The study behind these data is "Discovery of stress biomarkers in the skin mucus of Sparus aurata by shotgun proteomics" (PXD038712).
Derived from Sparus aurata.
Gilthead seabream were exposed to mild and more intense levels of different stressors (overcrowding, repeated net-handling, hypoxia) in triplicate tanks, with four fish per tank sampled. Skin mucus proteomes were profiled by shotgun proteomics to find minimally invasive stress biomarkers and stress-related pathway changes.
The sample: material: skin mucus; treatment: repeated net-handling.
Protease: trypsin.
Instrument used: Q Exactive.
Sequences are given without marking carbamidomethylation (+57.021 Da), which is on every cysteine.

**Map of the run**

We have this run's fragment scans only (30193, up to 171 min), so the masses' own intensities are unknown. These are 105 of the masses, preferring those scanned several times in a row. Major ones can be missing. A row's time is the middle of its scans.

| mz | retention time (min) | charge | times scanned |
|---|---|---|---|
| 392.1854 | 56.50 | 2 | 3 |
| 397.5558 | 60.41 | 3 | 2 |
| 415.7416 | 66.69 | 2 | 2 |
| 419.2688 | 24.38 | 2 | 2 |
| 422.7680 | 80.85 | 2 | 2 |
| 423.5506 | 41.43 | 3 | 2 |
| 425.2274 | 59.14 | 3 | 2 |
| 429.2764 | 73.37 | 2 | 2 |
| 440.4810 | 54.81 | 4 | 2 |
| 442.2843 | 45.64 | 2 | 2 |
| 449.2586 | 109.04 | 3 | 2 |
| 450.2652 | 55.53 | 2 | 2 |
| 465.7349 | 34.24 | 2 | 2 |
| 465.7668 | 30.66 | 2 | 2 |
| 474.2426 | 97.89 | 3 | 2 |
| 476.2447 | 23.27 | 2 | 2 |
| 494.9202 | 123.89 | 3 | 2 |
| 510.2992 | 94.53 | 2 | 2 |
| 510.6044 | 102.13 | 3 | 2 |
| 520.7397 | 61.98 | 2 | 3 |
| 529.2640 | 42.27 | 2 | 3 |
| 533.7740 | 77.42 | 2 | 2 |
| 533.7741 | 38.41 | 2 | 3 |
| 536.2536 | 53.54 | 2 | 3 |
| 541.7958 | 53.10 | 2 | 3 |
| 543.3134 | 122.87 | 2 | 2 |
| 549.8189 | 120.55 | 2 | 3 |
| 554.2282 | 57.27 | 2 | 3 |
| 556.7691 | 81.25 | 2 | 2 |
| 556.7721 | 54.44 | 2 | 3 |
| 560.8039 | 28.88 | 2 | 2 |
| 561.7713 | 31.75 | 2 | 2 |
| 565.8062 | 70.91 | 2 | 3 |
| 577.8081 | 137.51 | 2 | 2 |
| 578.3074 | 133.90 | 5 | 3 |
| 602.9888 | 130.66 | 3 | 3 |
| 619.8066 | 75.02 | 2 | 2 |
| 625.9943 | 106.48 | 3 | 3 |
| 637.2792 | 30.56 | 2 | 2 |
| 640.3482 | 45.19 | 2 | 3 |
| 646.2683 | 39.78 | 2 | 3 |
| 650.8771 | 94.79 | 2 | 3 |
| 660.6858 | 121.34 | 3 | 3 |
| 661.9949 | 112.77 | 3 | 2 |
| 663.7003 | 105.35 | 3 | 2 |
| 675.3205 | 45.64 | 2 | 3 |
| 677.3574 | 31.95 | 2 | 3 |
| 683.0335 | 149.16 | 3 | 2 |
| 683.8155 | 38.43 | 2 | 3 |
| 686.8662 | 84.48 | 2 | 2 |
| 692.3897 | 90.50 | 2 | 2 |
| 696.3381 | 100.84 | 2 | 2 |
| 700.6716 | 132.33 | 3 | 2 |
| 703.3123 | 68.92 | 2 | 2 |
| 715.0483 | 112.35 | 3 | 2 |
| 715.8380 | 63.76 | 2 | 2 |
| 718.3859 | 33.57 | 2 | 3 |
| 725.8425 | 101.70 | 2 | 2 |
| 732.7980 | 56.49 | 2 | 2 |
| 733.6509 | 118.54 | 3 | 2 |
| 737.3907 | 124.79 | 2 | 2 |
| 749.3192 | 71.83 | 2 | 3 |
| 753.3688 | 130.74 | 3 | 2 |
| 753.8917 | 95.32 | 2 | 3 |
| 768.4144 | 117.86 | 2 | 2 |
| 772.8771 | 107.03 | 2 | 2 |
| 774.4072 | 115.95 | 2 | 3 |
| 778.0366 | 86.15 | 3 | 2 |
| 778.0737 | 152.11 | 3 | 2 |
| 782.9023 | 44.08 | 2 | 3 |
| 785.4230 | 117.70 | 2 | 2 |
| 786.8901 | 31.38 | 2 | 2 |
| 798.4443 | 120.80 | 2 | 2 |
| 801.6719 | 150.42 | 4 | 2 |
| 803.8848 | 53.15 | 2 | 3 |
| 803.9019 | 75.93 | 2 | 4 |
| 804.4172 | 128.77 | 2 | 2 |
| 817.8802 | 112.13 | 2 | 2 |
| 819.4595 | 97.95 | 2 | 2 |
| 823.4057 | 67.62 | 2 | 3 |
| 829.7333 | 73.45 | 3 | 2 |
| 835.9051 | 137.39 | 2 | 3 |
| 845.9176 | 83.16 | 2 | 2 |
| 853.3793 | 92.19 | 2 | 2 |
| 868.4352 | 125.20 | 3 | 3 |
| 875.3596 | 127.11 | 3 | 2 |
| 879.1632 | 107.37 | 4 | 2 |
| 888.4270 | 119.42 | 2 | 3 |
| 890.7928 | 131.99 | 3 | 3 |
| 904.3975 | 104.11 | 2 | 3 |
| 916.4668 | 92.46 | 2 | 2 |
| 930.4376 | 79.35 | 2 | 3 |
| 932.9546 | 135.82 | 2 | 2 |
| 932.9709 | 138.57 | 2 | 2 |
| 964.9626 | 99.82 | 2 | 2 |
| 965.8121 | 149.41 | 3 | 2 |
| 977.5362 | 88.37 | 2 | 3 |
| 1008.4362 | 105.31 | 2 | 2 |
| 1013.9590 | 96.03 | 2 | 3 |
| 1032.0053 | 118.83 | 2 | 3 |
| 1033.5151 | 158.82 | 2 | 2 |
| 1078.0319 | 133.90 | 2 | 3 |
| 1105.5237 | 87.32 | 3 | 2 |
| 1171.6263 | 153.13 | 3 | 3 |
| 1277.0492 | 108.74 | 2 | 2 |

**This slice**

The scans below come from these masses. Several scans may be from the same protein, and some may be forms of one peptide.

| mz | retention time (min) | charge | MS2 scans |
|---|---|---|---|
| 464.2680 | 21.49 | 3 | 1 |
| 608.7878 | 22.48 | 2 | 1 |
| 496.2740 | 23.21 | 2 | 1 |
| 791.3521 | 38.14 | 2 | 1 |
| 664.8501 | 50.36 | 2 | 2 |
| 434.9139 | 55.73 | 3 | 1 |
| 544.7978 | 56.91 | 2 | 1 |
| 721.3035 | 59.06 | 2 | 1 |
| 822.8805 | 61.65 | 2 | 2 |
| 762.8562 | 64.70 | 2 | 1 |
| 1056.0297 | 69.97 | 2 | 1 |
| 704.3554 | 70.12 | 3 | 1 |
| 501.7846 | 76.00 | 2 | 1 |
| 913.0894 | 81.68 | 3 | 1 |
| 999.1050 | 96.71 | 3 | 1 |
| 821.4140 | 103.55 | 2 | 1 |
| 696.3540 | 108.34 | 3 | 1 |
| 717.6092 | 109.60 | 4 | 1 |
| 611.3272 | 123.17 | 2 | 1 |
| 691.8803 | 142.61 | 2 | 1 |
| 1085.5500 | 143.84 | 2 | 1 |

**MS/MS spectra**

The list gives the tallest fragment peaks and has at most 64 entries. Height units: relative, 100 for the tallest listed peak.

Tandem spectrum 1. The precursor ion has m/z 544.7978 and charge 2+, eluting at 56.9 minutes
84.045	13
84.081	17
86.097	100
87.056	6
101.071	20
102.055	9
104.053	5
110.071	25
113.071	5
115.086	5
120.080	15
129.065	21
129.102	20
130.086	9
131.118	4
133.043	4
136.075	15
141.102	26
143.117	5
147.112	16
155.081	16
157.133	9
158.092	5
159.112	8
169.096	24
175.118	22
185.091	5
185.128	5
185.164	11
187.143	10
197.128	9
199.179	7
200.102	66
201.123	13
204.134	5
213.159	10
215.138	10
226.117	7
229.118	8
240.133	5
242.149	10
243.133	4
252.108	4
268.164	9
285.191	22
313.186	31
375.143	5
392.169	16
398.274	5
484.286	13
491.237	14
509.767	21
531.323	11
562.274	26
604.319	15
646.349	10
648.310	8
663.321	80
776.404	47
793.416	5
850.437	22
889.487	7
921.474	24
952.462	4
Annotation: y1+ (175.118) | y3+ (392.169) | y4+ (491.237) | y5+ (562.274) | y6+ (663.321) | y7+ (776.404) | y8+ (889.487) | b2+ (129.065) | b3+ (200.102) | b4+ (313.186) | y1-NH3+ (158.092) | y3-NH3+ (375.143) | a2+ (101.071) | a4+ (285.191) | int(AL-CO) (157.133) | int(AL) (185.128) | int(IT-CO) (187.143) | int(IT-H2O) (197.128) | int(IT) (215.138) | imm(L/I) (86.097) | imm(C(cam)) (133.043)
Call: GAALITAVGCR
Confidence: 99%
Source protein: hexokinase (HKDC1, A0A671YLH7)
Likely interfering peptide: APAGFDSVVAR, charge 2, m/z 545.29; its peaks: b2+ (169.096) | b3+ (240.133) | y5+ (531.323) | y6+ (646.349) | y7+ (793.416) | y8+ (850.437) | y9+ (921.474)

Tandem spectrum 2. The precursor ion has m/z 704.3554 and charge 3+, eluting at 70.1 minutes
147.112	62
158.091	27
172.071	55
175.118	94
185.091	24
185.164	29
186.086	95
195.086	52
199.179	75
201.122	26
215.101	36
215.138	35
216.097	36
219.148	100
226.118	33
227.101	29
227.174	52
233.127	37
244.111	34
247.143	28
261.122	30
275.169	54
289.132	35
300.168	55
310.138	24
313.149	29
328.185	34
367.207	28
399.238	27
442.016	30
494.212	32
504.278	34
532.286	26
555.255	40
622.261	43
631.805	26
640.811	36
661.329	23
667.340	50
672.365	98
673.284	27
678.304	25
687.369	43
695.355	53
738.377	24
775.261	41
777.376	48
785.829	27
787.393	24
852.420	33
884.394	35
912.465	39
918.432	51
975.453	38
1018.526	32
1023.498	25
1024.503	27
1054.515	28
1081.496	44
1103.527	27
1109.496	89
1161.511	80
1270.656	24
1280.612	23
Annotation: y1+ (147.112) | y5+ (504.278) | y6+ (667.340) | y7+ (738.377) | y8+ (852.420) | y10+ (1054.515) | y12+ (1280.612) | y12++ (640.811) | b2+ (227.174) | y12-H2O++ (631.805) | a2+ (199.179)
Call: LLETSTVSPETTNAYGNSVK
Confidence: 90%
Source protein: Zinc finger CCCH-type containing 11A (zc3h11a, A0A671UBU3)

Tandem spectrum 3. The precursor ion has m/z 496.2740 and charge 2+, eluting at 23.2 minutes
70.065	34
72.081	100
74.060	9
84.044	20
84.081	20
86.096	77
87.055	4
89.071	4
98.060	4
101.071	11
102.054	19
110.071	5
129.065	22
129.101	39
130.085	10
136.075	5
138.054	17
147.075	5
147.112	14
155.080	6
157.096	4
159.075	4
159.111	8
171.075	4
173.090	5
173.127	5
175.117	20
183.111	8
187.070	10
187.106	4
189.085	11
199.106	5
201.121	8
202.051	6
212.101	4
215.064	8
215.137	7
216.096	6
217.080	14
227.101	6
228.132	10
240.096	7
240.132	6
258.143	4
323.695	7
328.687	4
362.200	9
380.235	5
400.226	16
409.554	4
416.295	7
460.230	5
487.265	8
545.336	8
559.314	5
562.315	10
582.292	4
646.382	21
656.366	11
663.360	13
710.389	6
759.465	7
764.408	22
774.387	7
Annotation: y1+ (147.112) | y3+ (362.200) | y5+ (562.315) | y6+ (663.360) | y7+ (764.408) | b2+ (129.065) | b3+ (228.132) | y1-H2O+ (129.101) | y1-NH3+ (130.085) | a2+ (101.071) | p-H2O++ (487.265) | int(GVT-H2O) (240.132) | int(GVT) (258.143) | imm(V) (72.081) | imm(T) (74.060) | imm(K-NH3) (84.081) | imm(L/I) (86.096) | imm(N) (87.055)
Call: AGVTTSINTK
Confidence: 99%
Source protein: Nuclear pore complex protein Nup98-Nup96 (NUP98, A0A671V005)

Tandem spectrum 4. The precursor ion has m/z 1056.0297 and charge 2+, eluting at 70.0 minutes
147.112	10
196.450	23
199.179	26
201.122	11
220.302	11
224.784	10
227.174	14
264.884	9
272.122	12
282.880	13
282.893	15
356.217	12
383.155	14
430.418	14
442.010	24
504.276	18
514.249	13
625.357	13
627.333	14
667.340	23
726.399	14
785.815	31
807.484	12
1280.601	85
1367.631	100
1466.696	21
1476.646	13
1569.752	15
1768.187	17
Same neutral mass as scan 2, at another charge and at about the same time. The peaks in common include scan 2's b2+, y1+, y5+, y6+ and y12+.
Annotation: y1+ (147.112) | y5+ (504.276) | y6+ (667.340) | y12+ (1280.601) | y13+ (1367.631) | y14+ (1466.696) | b2+ (227.174) | b3+ (356.217) | b6-H2O+ (627.333) | b7-H2O+ (726.399) | a2+ (199.179) | int(TV) (201.122)
Call: LLETSTVSPETTNAYGNSVK
Confidence: 90%
Source protein: Zinc finger CCCH-type containing 11A (zc3h11a, A0A671UBU3)

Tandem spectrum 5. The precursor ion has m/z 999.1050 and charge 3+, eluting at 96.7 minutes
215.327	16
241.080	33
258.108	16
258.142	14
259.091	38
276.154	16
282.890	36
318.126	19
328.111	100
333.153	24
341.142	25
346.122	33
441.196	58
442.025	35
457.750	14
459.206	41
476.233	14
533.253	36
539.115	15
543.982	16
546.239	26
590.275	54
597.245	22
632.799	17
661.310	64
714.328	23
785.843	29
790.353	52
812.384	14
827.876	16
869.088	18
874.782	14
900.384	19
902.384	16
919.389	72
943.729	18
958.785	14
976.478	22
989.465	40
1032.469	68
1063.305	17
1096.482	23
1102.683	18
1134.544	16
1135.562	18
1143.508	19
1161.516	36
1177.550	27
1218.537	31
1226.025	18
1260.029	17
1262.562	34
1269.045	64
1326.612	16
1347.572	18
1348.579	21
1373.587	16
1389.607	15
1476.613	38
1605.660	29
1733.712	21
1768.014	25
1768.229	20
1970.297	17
Annotation: y2+ (276.154) | y4+ (476.233) | y5+ (533.253) | y6+ (590.275) | y7+ (661.310) | y8+ (790.353) | y9+ (919.389) | y10+ (1032.469) | y11+ (1161.516) | y12+ (1262.562) | y22++ (1269.045) | b2+ (259.091) | b3+ (346.122) | b4+ (459.206) | b5+ (546.239) | b10+ (1218.537) | b11+ (1347.572) | b12+ (1476.613) | b13+ (1605.660) | b14+ (1733.712) | y2-H2O+ (258.142) | y11-H2O+ (1143.508) | y13-NH3+ (1373.587) | y22-H2O++ (1260.029) | b2-H2O+ (241.080) | b3-H2O+ (328.111) | b4-H2O+ (441.196) | a3+ (318.126) | int(EQ) (258.108) | b11+ iso1 (1348.579)
Call: (+42.01)-SESLSCVEQREEEQTELEEAGGAEEK
Confidence: 99%
Source protein: SNF2 related chromatin remodeling ATPase 5 (SMARCA1, A0A671UXN3)

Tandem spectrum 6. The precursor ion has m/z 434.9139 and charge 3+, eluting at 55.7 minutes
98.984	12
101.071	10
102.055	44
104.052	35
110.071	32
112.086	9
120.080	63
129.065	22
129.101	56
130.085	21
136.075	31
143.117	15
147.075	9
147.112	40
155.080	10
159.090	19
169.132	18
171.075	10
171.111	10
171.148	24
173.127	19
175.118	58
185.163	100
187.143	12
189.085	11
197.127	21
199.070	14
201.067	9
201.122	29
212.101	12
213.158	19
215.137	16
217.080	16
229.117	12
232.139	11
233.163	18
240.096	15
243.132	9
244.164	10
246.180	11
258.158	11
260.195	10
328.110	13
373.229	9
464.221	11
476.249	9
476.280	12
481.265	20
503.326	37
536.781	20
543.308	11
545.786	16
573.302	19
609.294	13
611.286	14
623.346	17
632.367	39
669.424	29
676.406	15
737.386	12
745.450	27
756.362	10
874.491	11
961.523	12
Annotation: y1+ (175.118) | y4+ (503.326) | y5+ (632.367) | y6+ (745.450) | y6++ (373.229) | y7+ (874.491) | y8+ (961.523) | y8++ (481.265) | y9++ (545.786) | b2+ (213.158) | y9-H2O++ (536.781) | a2+ (185.163) | imm(E) (102.055) | imm(R-NH3) (112.086)
Call: LVESELESLKR
Confidence: 99%
Source protein: Coiled-coil and C2 domain-containing protein 1B (CC2D1A, A0A671TIV2)

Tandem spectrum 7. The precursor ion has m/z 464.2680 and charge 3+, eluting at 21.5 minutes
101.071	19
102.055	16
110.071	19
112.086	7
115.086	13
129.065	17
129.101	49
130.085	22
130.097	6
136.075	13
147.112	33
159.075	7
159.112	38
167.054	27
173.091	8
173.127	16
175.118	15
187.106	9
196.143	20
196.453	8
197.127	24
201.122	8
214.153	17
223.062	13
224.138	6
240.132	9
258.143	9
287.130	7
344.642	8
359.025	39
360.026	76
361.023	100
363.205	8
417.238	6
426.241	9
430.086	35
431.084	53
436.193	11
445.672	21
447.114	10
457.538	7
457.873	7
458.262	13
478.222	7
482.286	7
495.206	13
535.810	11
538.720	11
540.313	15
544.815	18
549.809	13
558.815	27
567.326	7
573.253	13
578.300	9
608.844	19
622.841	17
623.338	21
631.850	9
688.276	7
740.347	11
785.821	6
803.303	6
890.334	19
Annotation: y1+ (147.112) | y5+ (540.313) | y9++ (482.286) | b8++ (426.241) | b11++ (558.815) | b12++ (622.841) | y1-H2O+ (129.101) | y1-NH3+ (130.085) | y2-NH3+ (258.143) | b6-H2O+ (578.300) | b8-H2O++ (417.238) | b11-H2O++ (549.809) | a1+ (102.055) | a2+ (173.091) | p-H2O+++ (458.262) | imm(Q) (101.071) | imm(R-NH3) (112.086) | b12++ iso1 (623.338)
Call: EAARPAVRPPAQK
Confidence: 90%
Source protein: Coiled-coil and C2 domain-containing protein 1B (CC2D1A, A0A671TIV2)

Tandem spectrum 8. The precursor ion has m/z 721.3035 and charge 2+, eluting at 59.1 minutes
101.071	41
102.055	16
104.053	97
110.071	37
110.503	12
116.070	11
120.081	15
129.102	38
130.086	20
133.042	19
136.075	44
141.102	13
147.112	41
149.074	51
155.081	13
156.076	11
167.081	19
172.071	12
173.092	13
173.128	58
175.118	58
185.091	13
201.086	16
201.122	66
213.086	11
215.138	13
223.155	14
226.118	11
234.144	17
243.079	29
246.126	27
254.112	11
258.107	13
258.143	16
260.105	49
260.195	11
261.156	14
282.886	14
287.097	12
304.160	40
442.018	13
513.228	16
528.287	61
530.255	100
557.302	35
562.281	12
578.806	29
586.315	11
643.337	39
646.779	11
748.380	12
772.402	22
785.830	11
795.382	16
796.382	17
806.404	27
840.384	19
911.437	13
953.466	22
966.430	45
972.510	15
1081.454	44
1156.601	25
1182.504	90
Annotation: y1+ (175.118) | y2+ (304.160) | y4+ (530.255) | y5+ (643.337) | y6+ (806.404) | y7+ (966.430) | y8+ (1081.454) | y9+ (1182.504) | b2+ (260.105) | y4-NH3+ (513.228) | y10-H2O++ (646.779) | b2-NH3+ (243.079) | imm(Q) (101.071) | imm(E) (102.055) | imm(M) (104.053) | imm(C(cam)) (133.042) | imm(Y) (136.075)
Call: MQTDCYLPEER
Confidence: 90%
Source protein: Nuclear pore complex protein Nup98-Nup96 (NUP98, A0A671V005)

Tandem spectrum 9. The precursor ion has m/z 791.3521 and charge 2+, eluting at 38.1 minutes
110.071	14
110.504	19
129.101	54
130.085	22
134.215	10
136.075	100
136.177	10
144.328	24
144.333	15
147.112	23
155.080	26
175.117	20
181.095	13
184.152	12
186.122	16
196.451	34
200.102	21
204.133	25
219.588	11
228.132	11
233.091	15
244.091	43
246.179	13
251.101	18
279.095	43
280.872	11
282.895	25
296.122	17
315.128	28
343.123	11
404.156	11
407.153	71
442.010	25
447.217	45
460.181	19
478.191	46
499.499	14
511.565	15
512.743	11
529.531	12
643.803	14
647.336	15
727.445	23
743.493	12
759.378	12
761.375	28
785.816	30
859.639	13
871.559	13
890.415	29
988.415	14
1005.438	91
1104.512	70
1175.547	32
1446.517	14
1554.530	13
Annotation: y1+ (147.112) | y2+ (204.133) | y4+ (447.217) | y6+ (647.336) | y7+ (761.375) | y8+ (890.415) | y9+ (1005.438) | y10+ (1104.512) | y11+ (1175.547) | b2+ (279.095) | b3+ (407.153) | b4+ (478.191) | y1-H2O+ (129.101) | y1-NH3+ (130.085) | y2-H2O+ (186.122) | y9-NH3+ (988.415) | b4-H2O+ (460.181) | a2+ (251.101) | int(QA) (200.102) | int(LN) (228.132) | int(DQ) (244.091) | int(DQA) (315.128) | imm(Y) (136.075)
Call: YDQAVDENSLNEGK
Confidence: 99%
Source protein: a variant or close relative of hexokinase (HKDC1, A0A671YLH7)

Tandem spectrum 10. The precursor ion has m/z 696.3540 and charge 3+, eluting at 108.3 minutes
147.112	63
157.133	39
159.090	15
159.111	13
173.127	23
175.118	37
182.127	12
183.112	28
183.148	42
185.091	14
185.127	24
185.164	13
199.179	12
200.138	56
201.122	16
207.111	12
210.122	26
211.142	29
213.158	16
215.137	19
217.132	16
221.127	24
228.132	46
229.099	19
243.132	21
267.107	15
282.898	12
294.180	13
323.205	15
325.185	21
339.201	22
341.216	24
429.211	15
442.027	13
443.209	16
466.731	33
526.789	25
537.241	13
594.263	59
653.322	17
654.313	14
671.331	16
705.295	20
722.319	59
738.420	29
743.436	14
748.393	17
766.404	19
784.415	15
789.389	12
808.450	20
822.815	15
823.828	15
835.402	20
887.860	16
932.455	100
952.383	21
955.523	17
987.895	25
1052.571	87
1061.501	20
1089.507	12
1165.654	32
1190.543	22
Annotation: y1+ (175.118) | y4+ (537.241) | y5+ (594.263) | y6+ (722.319) | y7+ (835.402) | y8+ (932.455) | y8++ (466.731) | y9+ (1061.501) | y10+ (1190.543) | b2+ (211.142) | b3+ (325.185) | b7+ (671.331) | b8+ (784.415) | y6-NH3+ (705.295) | b7-H2O+ (653.322) | b8-H2O+ (766.404) | a2+ (183.148) | int(PLQ) (339.201)
Call: PLNSASTLLEEPLQGTTCR
Confidence: 99%
Source protein: Zinc finger CCCH-type containing 11A (zc3h11a, A0A671UBU3)

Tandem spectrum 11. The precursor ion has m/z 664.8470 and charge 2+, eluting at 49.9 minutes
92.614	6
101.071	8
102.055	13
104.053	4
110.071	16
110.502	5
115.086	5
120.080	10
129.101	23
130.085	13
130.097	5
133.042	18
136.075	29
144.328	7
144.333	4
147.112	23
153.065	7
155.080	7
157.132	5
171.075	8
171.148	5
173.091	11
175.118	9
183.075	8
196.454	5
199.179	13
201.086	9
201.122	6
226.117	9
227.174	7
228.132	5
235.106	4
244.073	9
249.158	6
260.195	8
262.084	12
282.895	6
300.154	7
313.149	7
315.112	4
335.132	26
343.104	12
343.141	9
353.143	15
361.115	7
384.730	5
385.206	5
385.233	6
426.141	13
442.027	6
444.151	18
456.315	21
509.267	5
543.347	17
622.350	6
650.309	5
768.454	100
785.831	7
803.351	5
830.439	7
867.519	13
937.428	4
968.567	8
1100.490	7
Annotation: y1+ (147.112) | y2+ (260.195) | y4+ (456.315) | y5+ (543.347) | y7+ (768.454) | y7++ (384.730) | y8+ (867.519) | y9+ (968.567) | b2+ (201.086) | b3+ (361.115) | y1-H2O+ (129.101) | y1-NH3+ (130.085) | b2-H2O+ (183.075) | b3-H2O+ (343.104) | b4-H2O+ (444.151) | a1+ (102.055) | a2+ (173.091) | int(TV) (201.122) | int(PQ) (226.117) | int(CT-H2O) (244.073) | int(CT) (262.084) | int(PQS) (313.149) | int(PQSPV) (509.267) | int(PQSPVL) (622.350) | imm(Q) (101.071) | imm(C(cam)) (133.042)
Call: EACTVPQSPVLK
Confidence: 99%
Source protein: Zinc finger CCCH-type containing 11A (zc3h11a, A0A671UBU3)

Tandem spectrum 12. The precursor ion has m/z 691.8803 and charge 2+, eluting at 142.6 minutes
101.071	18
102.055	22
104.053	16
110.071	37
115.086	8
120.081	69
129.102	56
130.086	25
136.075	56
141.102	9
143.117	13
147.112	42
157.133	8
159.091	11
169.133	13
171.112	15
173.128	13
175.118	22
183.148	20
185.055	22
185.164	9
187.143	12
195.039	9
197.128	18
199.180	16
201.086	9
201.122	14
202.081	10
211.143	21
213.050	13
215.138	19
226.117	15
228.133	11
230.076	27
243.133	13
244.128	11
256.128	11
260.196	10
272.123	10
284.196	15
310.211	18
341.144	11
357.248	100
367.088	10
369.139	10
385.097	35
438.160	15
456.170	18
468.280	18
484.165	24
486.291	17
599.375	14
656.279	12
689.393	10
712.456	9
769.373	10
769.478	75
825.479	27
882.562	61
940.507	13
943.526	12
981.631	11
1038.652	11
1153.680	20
Annotation: y1+ (147.112) | y3+ (357.248) | y4+ (486.291) | y5+ (599.375) | y7+ (769.478) | y8+ (882.562) | y1-H2O+ (129.102) | y1-NH3+ (130.086) | y4-H2O+ (468.280) | a2+ (197.128) | int(LLG) (284.196) | imm(Q) (101.071) | imm(E) (102.055) | imm(M) (104.053)
Call: (-17.03)-QLM(+15.99)ELLGLEIPK
Confidence: 45%
Other candidates: (-17.03)-QLM(+15.99)ELLGLEPIK, 15%
Source protein: NAD-dependent protein deacylase sirtuin-6 (SIRT6, A0A671WZQ4), if the peptide is right

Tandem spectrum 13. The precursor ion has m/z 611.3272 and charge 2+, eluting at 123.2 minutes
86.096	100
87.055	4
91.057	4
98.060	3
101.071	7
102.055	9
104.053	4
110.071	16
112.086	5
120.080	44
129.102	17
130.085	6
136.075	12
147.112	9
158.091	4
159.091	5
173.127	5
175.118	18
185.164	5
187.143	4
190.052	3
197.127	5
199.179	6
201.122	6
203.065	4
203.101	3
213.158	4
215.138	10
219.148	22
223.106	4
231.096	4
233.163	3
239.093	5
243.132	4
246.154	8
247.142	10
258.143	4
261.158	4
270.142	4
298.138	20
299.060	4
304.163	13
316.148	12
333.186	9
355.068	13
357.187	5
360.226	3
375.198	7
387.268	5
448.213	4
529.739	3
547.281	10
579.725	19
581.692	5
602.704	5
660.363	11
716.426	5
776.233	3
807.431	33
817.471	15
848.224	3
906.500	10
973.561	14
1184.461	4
Annotation: y1+ (175.118) | y3+ (333.186) | y4+ (448.213) | y5+ (547.281) | y6+ (660.363) | y7+ (807.431) | y8+ (906.500) | b2+ (203.065) | b3+ (316.148) | y1-NH3+ (158.091) | b3-H2O+ (298.138) | int(SL-CO) (173.127) | int(LV-CO) (185.164) | int(SL) (201.122) | int(LV) (213.158) | int(VF-CO) (219.148) | int(FL-CO) (233.163) | int(VF) (247.142) | int(FL) (261.158) | int(LVF) (360.226) | imm(L/I) (86.096) | imm(R-NH3) (112.086) | imm(F) (120.080)
Call: DSLVFLVDASR
Confidence: 99%
Source protein: DNA helicase (XRCC6, A0A671TZ73)

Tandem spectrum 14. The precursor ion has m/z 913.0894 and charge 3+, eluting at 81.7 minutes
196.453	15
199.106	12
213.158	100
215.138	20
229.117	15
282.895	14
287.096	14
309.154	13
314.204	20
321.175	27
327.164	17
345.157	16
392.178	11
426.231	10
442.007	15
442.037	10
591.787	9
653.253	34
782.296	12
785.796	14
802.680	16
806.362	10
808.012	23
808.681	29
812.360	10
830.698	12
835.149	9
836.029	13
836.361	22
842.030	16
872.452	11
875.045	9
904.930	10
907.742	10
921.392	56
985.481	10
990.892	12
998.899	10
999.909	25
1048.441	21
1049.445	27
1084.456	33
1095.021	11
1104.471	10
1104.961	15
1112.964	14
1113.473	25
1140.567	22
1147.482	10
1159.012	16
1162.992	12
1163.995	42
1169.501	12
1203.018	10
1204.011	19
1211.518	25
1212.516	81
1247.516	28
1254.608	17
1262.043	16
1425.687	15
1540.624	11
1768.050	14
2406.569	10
Annotation: y3+ (321.175) | y6+ (653.253) | y7+ (782.296) | y16++ (999.909) | y17++ (1049.445) | y18++ (1113.473) | y19++ (1163.995) | y20++ (1212.516) | y20+++ (808.681) | b2+ (213.158) | b3+ (314.204) | y18-H2O++ (1104.471) | y18-NH3++ (1104.961) | y20-NH3++ (1204.011) | int(PTQ-H2O) (309.154) | int(PTQ) (327.164) | int(PTQV) (426.231)
Call: VLTPTQVQNRPTCIEW(+31.99)EGCDSSK
Confidence: 35%
Source protein: Phosphatidylethanolamine binding protein 1 (pebp1, A0A671XG20), if the peptide is right

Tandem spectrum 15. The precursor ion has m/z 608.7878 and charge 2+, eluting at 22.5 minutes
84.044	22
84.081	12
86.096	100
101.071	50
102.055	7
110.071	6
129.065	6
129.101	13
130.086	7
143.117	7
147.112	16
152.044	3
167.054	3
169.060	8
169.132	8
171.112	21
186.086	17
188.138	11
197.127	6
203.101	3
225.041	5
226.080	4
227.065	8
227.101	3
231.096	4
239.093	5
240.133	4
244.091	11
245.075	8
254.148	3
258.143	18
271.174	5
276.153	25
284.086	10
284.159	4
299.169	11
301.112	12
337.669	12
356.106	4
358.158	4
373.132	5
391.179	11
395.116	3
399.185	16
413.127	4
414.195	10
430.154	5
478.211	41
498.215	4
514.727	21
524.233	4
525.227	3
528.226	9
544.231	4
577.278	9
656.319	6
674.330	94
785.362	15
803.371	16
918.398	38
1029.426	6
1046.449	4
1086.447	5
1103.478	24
Annotation: y1+ (147.112) | y2+ (276.153) | y3+ (391.179) | y4+ (478.211) | y5+ (577.278) | y6+ (674.330) | y6++ (337.669) | y7+ (803.371) | y8+ (918.398) | y9+ (1046.449) | y10+ (1103.478) | b2+ (171.112) | b3+ (299.169) | b4+ (414.195) | y1-H2O+ (129.101) | y1-NH3+ (130.086) | y2-H2O+ (258.143) | y6-H2O+ (656.319) | y7-H2O+ (785.362) | y9-NH3+ (1029.426) | y9-H2O++ (514.727) | y10-NH3+ (1086.447) | b5-H2O+ (525.227) | a2+ (143.117) | a3+ (271.174) | int(PV-CO) (169.132) | int(GQ) (186.086) | int(PV) (197.127) | int(DE-H2O) (227.065) | int(EP) (227.101) | int(QD) (244.091) | int(DE) (245.075) | int(PVS) (284.159) | int(GQD) (301.112) | int(QDE) (373.132) | int(PVSD) (399.185) | int(GQDE) (430.154) | int(PVSDE) (528.226) | imm(E-H2O) (84.044) | imm(K-NH3) (84.081) | imm(L/I) (86.096) | imm(Q) (101.071) | imm(E) (102.055)
Call: LGQDEPVSDEK
Confidence: 99%
Source protein: Uncharacterized LOC115575854 (LOC115575854, A0A671XHW8)

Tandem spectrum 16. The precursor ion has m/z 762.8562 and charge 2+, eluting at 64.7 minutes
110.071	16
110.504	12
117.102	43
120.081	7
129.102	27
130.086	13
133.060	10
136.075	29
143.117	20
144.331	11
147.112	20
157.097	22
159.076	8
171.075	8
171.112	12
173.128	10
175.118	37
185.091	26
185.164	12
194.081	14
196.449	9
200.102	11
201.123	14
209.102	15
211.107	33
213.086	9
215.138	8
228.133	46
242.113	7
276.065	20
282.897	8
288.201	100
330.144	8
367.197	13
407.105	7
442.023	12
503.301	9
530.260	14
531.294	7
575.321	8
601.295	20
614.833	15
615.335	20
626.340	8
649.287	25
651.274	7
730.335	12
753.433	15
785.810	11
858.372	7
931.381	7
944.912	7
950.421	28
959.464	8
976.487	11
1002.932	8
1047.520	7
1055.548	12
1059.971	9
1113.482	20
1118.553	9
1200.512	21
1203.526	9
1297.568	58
Annotation: y1+ (147.112) | y3+ (367.197) | y4+ (530.260) | y5+ (601.295) | y6+ (730.335) | y8+ (950.421) | y9+ (1113.482) | y10+ (1200.512) | y11+ (1297.568) | y11++ (649.287) | b2+ (228.133) | y1-H2O+ (129.102) | y1-NH3+ (130.086) | b2-NH3+ (211.107) | imm(Y) (136.075)
Call: VQPSYGYEAYGYK
Confidence: 99%
Source protein: Uncharacterized LOC115575854 (LOC115575854, A0A671XHW8)

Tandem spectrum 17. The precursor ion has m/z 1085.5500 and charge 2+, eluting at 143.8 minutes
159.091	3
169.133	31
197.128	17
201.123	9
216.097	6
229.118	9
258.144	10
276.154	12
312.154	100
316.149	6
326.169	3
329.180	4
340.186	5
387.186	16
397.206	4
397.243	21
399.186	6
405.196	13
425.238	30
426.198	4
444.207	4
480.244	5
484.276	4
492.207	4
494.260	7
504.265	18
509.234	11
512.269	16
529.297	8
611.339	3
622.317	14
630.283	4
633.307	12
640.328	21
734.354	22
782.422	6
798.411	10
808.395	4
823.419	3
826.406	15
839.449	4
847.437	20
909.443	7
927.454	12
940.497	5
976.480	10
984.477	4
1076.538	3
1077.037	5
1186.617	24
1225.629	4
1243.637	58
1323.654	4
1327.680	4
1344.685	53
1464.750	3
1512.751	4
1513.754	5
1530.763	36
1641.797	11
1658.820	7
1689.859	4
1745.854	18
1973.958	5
Annotation: y2+ (276.154) | y3+ (405.196) | y4+ (504.265) | y5+ (633.307) | y6+ (734.354) | y7+ (847.437) | y8+ (976.480) | y10+ (1186.617) | y11+ (1243.637) | y11++ (622.317) | y12+ (1344.685) | y13+ (1530.763) | y14+ (1658.820) | y15+ (1745.854) | y17+ (1973.958) | b2+ (197.128) | b3+ (312.154) | b4+ (425.238) | b5+ (512.269) | b6+ (640.328) | b7+ (826.406) | b8+ (927.454) | b9+ (984.477) | b12+ (1323.654) | y2-H2O+ (258.144) | y3-H2O+ (387.186) | y11-H2O+ (1225.629) | y13-H2O+ (1512.751) | y14-NH3+ (1641.797) | b5-H2O+ (494.260) | b7-H2O+ (808.395) | b8-H2O+ (909.443) | a2+ (169.133) | a4+ (397.243) | a5+ (484.276) | a7+ (798.411) | p-H2O++ (1076.538) | p-NH3++ (1077.037) | int(LS) (201.123) | int(SQ) (216.097) | int(DL) (229.118) | int(DLS) (316.149) | int(LSQ) (329.180) | int(PLE) (340.186) | int(GPLE) (397.206) | int(DLSQ) (444.207) | imm(W) (159.091) | y13-H2O+ iso1 (1513.754)
Call: PVDLSQWTGPLELTEVEEK
Confidence: 99%
Source protein: Phosphatidylethanolamine binding protein 1 (pebp1, A0A671XG20)

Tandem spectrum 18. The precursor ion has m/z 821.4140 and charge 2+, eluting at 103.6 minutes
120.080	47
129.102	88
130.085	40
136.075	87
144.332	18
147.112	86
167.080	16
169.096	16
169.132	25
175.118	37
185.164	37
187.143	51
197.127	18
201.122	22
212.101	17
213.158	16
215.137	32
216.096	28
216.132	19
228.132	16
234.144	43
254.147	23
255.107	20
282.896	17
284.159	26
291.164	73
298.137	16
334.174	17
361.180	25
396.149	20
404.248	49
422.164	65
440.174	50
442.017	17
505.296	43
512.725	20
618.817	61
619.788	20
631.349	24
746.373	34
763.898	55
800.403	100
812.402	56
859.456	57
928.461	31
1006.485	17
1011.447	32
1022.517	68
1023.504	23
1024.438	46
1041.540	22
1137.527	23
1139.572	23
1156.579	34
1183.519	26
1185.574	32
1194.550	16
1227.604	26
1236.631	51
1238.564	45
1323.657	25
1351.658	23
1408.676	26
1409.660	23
Annotation: y1+ (147.112) | y2+ (234.144) | y3+ (291.164) | y4+ (404.248) | y5+ (505.296) | y14++ (763.898) | b9+ (1024.438) | b9++ (512.725) | b10+ (1137.527) | b11+ (1238.564) | b11++ (619.788) | b12+ (1351.658) | b13+ (1408.676) | y1-H2O+ (129.102) | y1-NH3+ (130.085) | y2-H2O+ (216.132) | b2-NH3+ (255.107) | a12+ (1323.657) | p-H2O++ (812.402) | imm(F) (120.080)
Call: DREGFFTNGLTLGSK
Confidence: 99%
Source protein: Profilin (pfn2, A0A671Z4F9)

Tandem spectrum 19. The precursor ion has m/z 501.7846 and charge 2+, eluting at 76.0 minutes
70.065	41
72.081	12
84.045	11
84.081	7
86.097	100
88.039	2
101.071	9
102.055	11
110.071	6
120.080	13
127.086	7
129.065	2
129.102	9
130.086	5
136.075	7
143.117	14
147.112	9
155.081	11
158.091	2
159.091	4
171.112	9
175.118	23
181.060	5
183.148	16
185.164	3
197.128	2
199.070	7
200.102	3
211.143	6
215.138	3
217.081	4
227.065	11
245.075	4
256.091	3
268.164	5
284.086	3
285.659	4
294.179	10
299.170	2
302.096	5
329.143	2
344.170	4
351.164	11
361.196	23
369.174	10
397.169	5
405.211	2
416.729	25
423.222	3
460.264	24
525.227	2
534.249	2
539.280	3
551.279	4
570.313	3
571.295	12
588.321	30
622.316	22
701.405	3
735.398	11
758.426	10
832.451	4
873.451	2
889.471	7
Annotation: y1+ (147.112) | y2+ (294.179) | y3+ (423.222) | y4+ (551.279) | y5+ (622.316) | y6+ (735.398) | y7+ (832.451) | y7++ (416.729) | y8+ (889.471) | b2+ (171.112) | b3+ (268.164) | y1-H2O+ (129.102) | y1-NH3+ (130.086) | y3-H2O+ (405.211) | y4-NH3+ (534.249) | a2+ (143.117) | int(GP-CO) (127.086) | int(GP) (155.081) | int(PL-CO) (183.148) | int(AQ) (200.102) | int(PL) (211.143) | int(AQE) (329.143) | int(PLAQE) (539.280) | imm(P) (70.065) | imm(E-H2O) (84.045) | imm(K-NH3) (84.081) | imm(L/I) (86.097) | imm(Q) (101.071) | imm(E) (102.055) | imm(F) (120.080)
Call: LGPLAQEFK
Confidence: 99%
Source protein: DNA helicase (XRCC6, A0A671TZ73)
Likely interfering peptide: EDGLQVWR, charge 2, m/z 501.75; its peaks: y1+ (175.118) | b2+ (245.075) | b3+ (302.096) | y2+ (361.196) | y3+ (460.264) | y4+ (588.321) | y5+ (701.405) | y6+ (758.426) | y7+ (873.451)

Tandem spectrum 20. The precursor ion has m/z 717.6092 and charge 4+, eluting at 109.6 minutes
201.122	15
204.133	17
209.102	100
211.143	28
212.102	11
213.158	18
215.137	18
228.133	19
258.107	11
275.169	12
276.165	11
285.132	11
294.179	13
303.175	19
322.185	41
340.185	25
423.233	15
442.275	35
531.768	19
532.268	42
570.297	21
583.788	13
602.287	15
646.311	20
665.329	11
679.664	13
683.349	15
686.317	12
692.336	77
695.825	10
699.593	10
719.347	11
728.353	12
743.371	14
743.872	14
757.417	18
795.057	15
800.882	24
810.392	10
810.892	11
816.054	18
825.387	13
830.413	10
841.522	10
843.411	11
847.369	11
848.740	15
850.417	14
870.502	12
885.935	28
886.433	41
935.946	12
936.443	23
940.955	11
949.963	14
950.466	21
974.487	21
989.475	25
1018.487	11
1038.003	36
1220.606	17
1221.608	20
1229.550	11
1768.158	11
Annotation: y2+ (204.133) | y3+ (275.169) | y5+ (532.268) | y11++ (665.329) | y13++ (743.371) | y14++ (800.882) | y15++ (850.417) | y16++ (885.935) | y17++ (949.963) | y18++ (1018.487) | y19+++ (728.353) | y22+++ (848.740) | y23+++ (886.433) | b2+ (209.102) | b3+ (322.185) | b6+ (683.349) | b7+ (830.413) | b10++ (583.788) | b13++ (719.347) | y17-H2O++ (940.955) | y13++ iso1 (743.872) | y17++ iso1 (950.466)
Call: AHIVFDFHQAVDGVQEQQRQEQAGK isolated at M+2
Confidence: 98%
Source protein: Adenylosuccinate synthetase isozyme 2 (ADSS2, A0A671YIF1)

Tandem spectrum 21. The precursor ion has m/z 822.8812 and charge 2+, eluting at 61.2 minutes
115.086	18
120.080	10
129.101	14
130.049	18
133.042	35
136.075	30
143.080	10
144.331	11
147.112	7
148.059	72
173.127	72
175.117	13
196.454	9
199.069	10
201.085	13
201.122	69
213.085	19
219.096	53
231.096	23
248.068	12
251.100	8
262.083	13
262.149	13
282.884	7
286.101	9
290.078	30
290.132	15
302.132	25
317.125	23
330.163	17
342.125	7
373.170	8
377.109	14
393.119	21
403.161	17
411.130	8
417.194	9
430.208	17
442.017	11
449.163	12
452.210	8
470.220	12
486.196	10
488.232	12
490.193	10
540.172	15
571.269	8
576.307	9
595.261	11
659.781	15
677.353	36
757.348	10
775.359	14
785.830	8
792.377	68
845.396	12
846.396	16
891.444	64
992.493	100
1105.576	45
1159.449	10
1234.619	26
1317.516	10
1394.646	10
Annotation: y1+ (175.117) | y2+ (262.149) | y5+ (576.307) | y6+ (677.353) | y7+ (792.377) | y8+ (891.444) | y9+ (992.493) | y10+ (1105.576) | y11+ (1234.619) | y12+ (1394.646) | b2+ (251.100) | b3+ (411.130) | b4+ (540.172) | y9-NH3++ (488.232) | b3-H2O+ (393.119) | int(SCE) (377.109) | int(CEL) (403.161) | int(TVDT) (417.194) | int(SCEL) (490.193) | imm(C(cam)) (133.042) | imm(Y) (136.075)
Call: YSCELTVDTNTVSR
Confidence: 99%
Source protein: B30.2/SPRY domain-containing protein (LOC115577963, A0A671WV91)

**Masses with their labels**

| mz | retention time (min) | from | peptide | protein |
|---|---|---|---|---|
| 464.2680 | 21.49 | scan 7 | EAARPAVRPPAQK | CC2D1A |
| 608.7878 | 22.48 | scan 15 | LGQDEPVSDEK | Uncharacterized LOC115575854 (A0A671XHW8) |
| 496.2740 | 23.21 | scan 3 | AGVTTSINTK | NUP98 |
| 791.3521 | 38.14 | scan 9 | YDQAVDENSLNEGK | a variant or close relative of HKDC1 |
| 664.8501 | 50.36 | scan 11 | EACTVPQSPVLK | zc3h11a |
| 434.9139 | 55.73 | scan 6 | LVESELESLKR | CC2D1A |
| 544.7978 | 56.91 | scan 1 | GAALITAVGCR | HKDC1 |
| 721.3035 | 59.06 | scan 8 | MQTDCYLPEER | NUP98 |
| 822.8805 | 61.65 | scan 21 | YSCELTVDTNTVSR | B30.2/SPRY domain-containing protein (A0A671WV91) |
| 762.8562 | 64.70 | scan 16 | VQPSYGYEAYGYK | Uncharacterized LOC115575854 (A0A671XHW8) |
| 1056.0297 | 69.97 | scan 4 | LLETSTVSPETTNAYGNSVK | zc3h11a |
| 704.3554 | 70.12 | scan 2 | LLETSTVSPETTNAYGNSVK | zc3h11a |
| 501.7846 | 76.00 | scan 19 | LGPLAQEFK | XRCC6 |
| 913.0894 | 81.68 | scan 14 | VLTPTQVQNRPTCIEW(+31.99)EGCDSSK (only a guess) | pebp1, if the peptide is right |
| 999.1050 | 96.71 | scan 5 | (+42.01)-SESLSCVEQREEEQTELEEAGGAEEK | SMARCA1 |
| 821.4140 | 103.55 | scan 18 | DREGFFTNGLTLGSK | pfn2 |
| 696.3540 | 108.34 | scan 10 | PLNSASTLLEEPLQGTTCR | zc3h11a |
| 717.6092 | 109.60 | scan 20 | AHIVFDFHQAVDGVQEQQRQEQAGK isolated at M+2 | ADSS2 |
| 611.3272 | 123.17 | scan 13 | DSLVFLVDASR | XRCC6 |
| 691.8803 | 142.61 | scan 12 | (-17.03)-QLM(+15.99)ELLGLEIPK (only a guess) | SIRT6, if the peptide is right |
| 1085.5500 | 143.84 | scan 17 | PVDLSQWTGPLELTEVEEK | pebp1 |

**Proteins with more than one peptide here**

- Scans 1 and 9: 2 peptides of hexokinase (HKDC1, A0A671YLH7) or of its close relatives.
- Scans 2, 4, 10 and 11: 3 peptides of Zinc finger CCCH-type containing 11A (zc3h11a, A0A671UBU3). These scans cover residues 541-560, 777-795 and 854-865 of its 930 residues.
- Scans 3 and 8: 2 peptides of Nuclear pore complex protein Nup98-Nup96 (NUP98, A0A671V005). These scans cover residues 179-188 and 1409-1419 of its 1836 residues.
- Scans 6 and 7: 2 peptides of Coiled-coil and C2 domain-containing protein 1B (CC2D1A, A0A671TIV2). These scans cover residues 490-502 and 981-991 of its 995 residues.
- Scans 13 and 19: 2 peptides of DNA helicase (XRCC6, A0A671TZ73). These scans cover residues 57-67 and 540-548 of its 634 residues.
- Scans 15 and 16: 2 peptides of Uncharacterized LOC115575854 (LOC115575854, A0A671XHW8). These scans cover residues 51-61 and 183-195 of its 195 residues.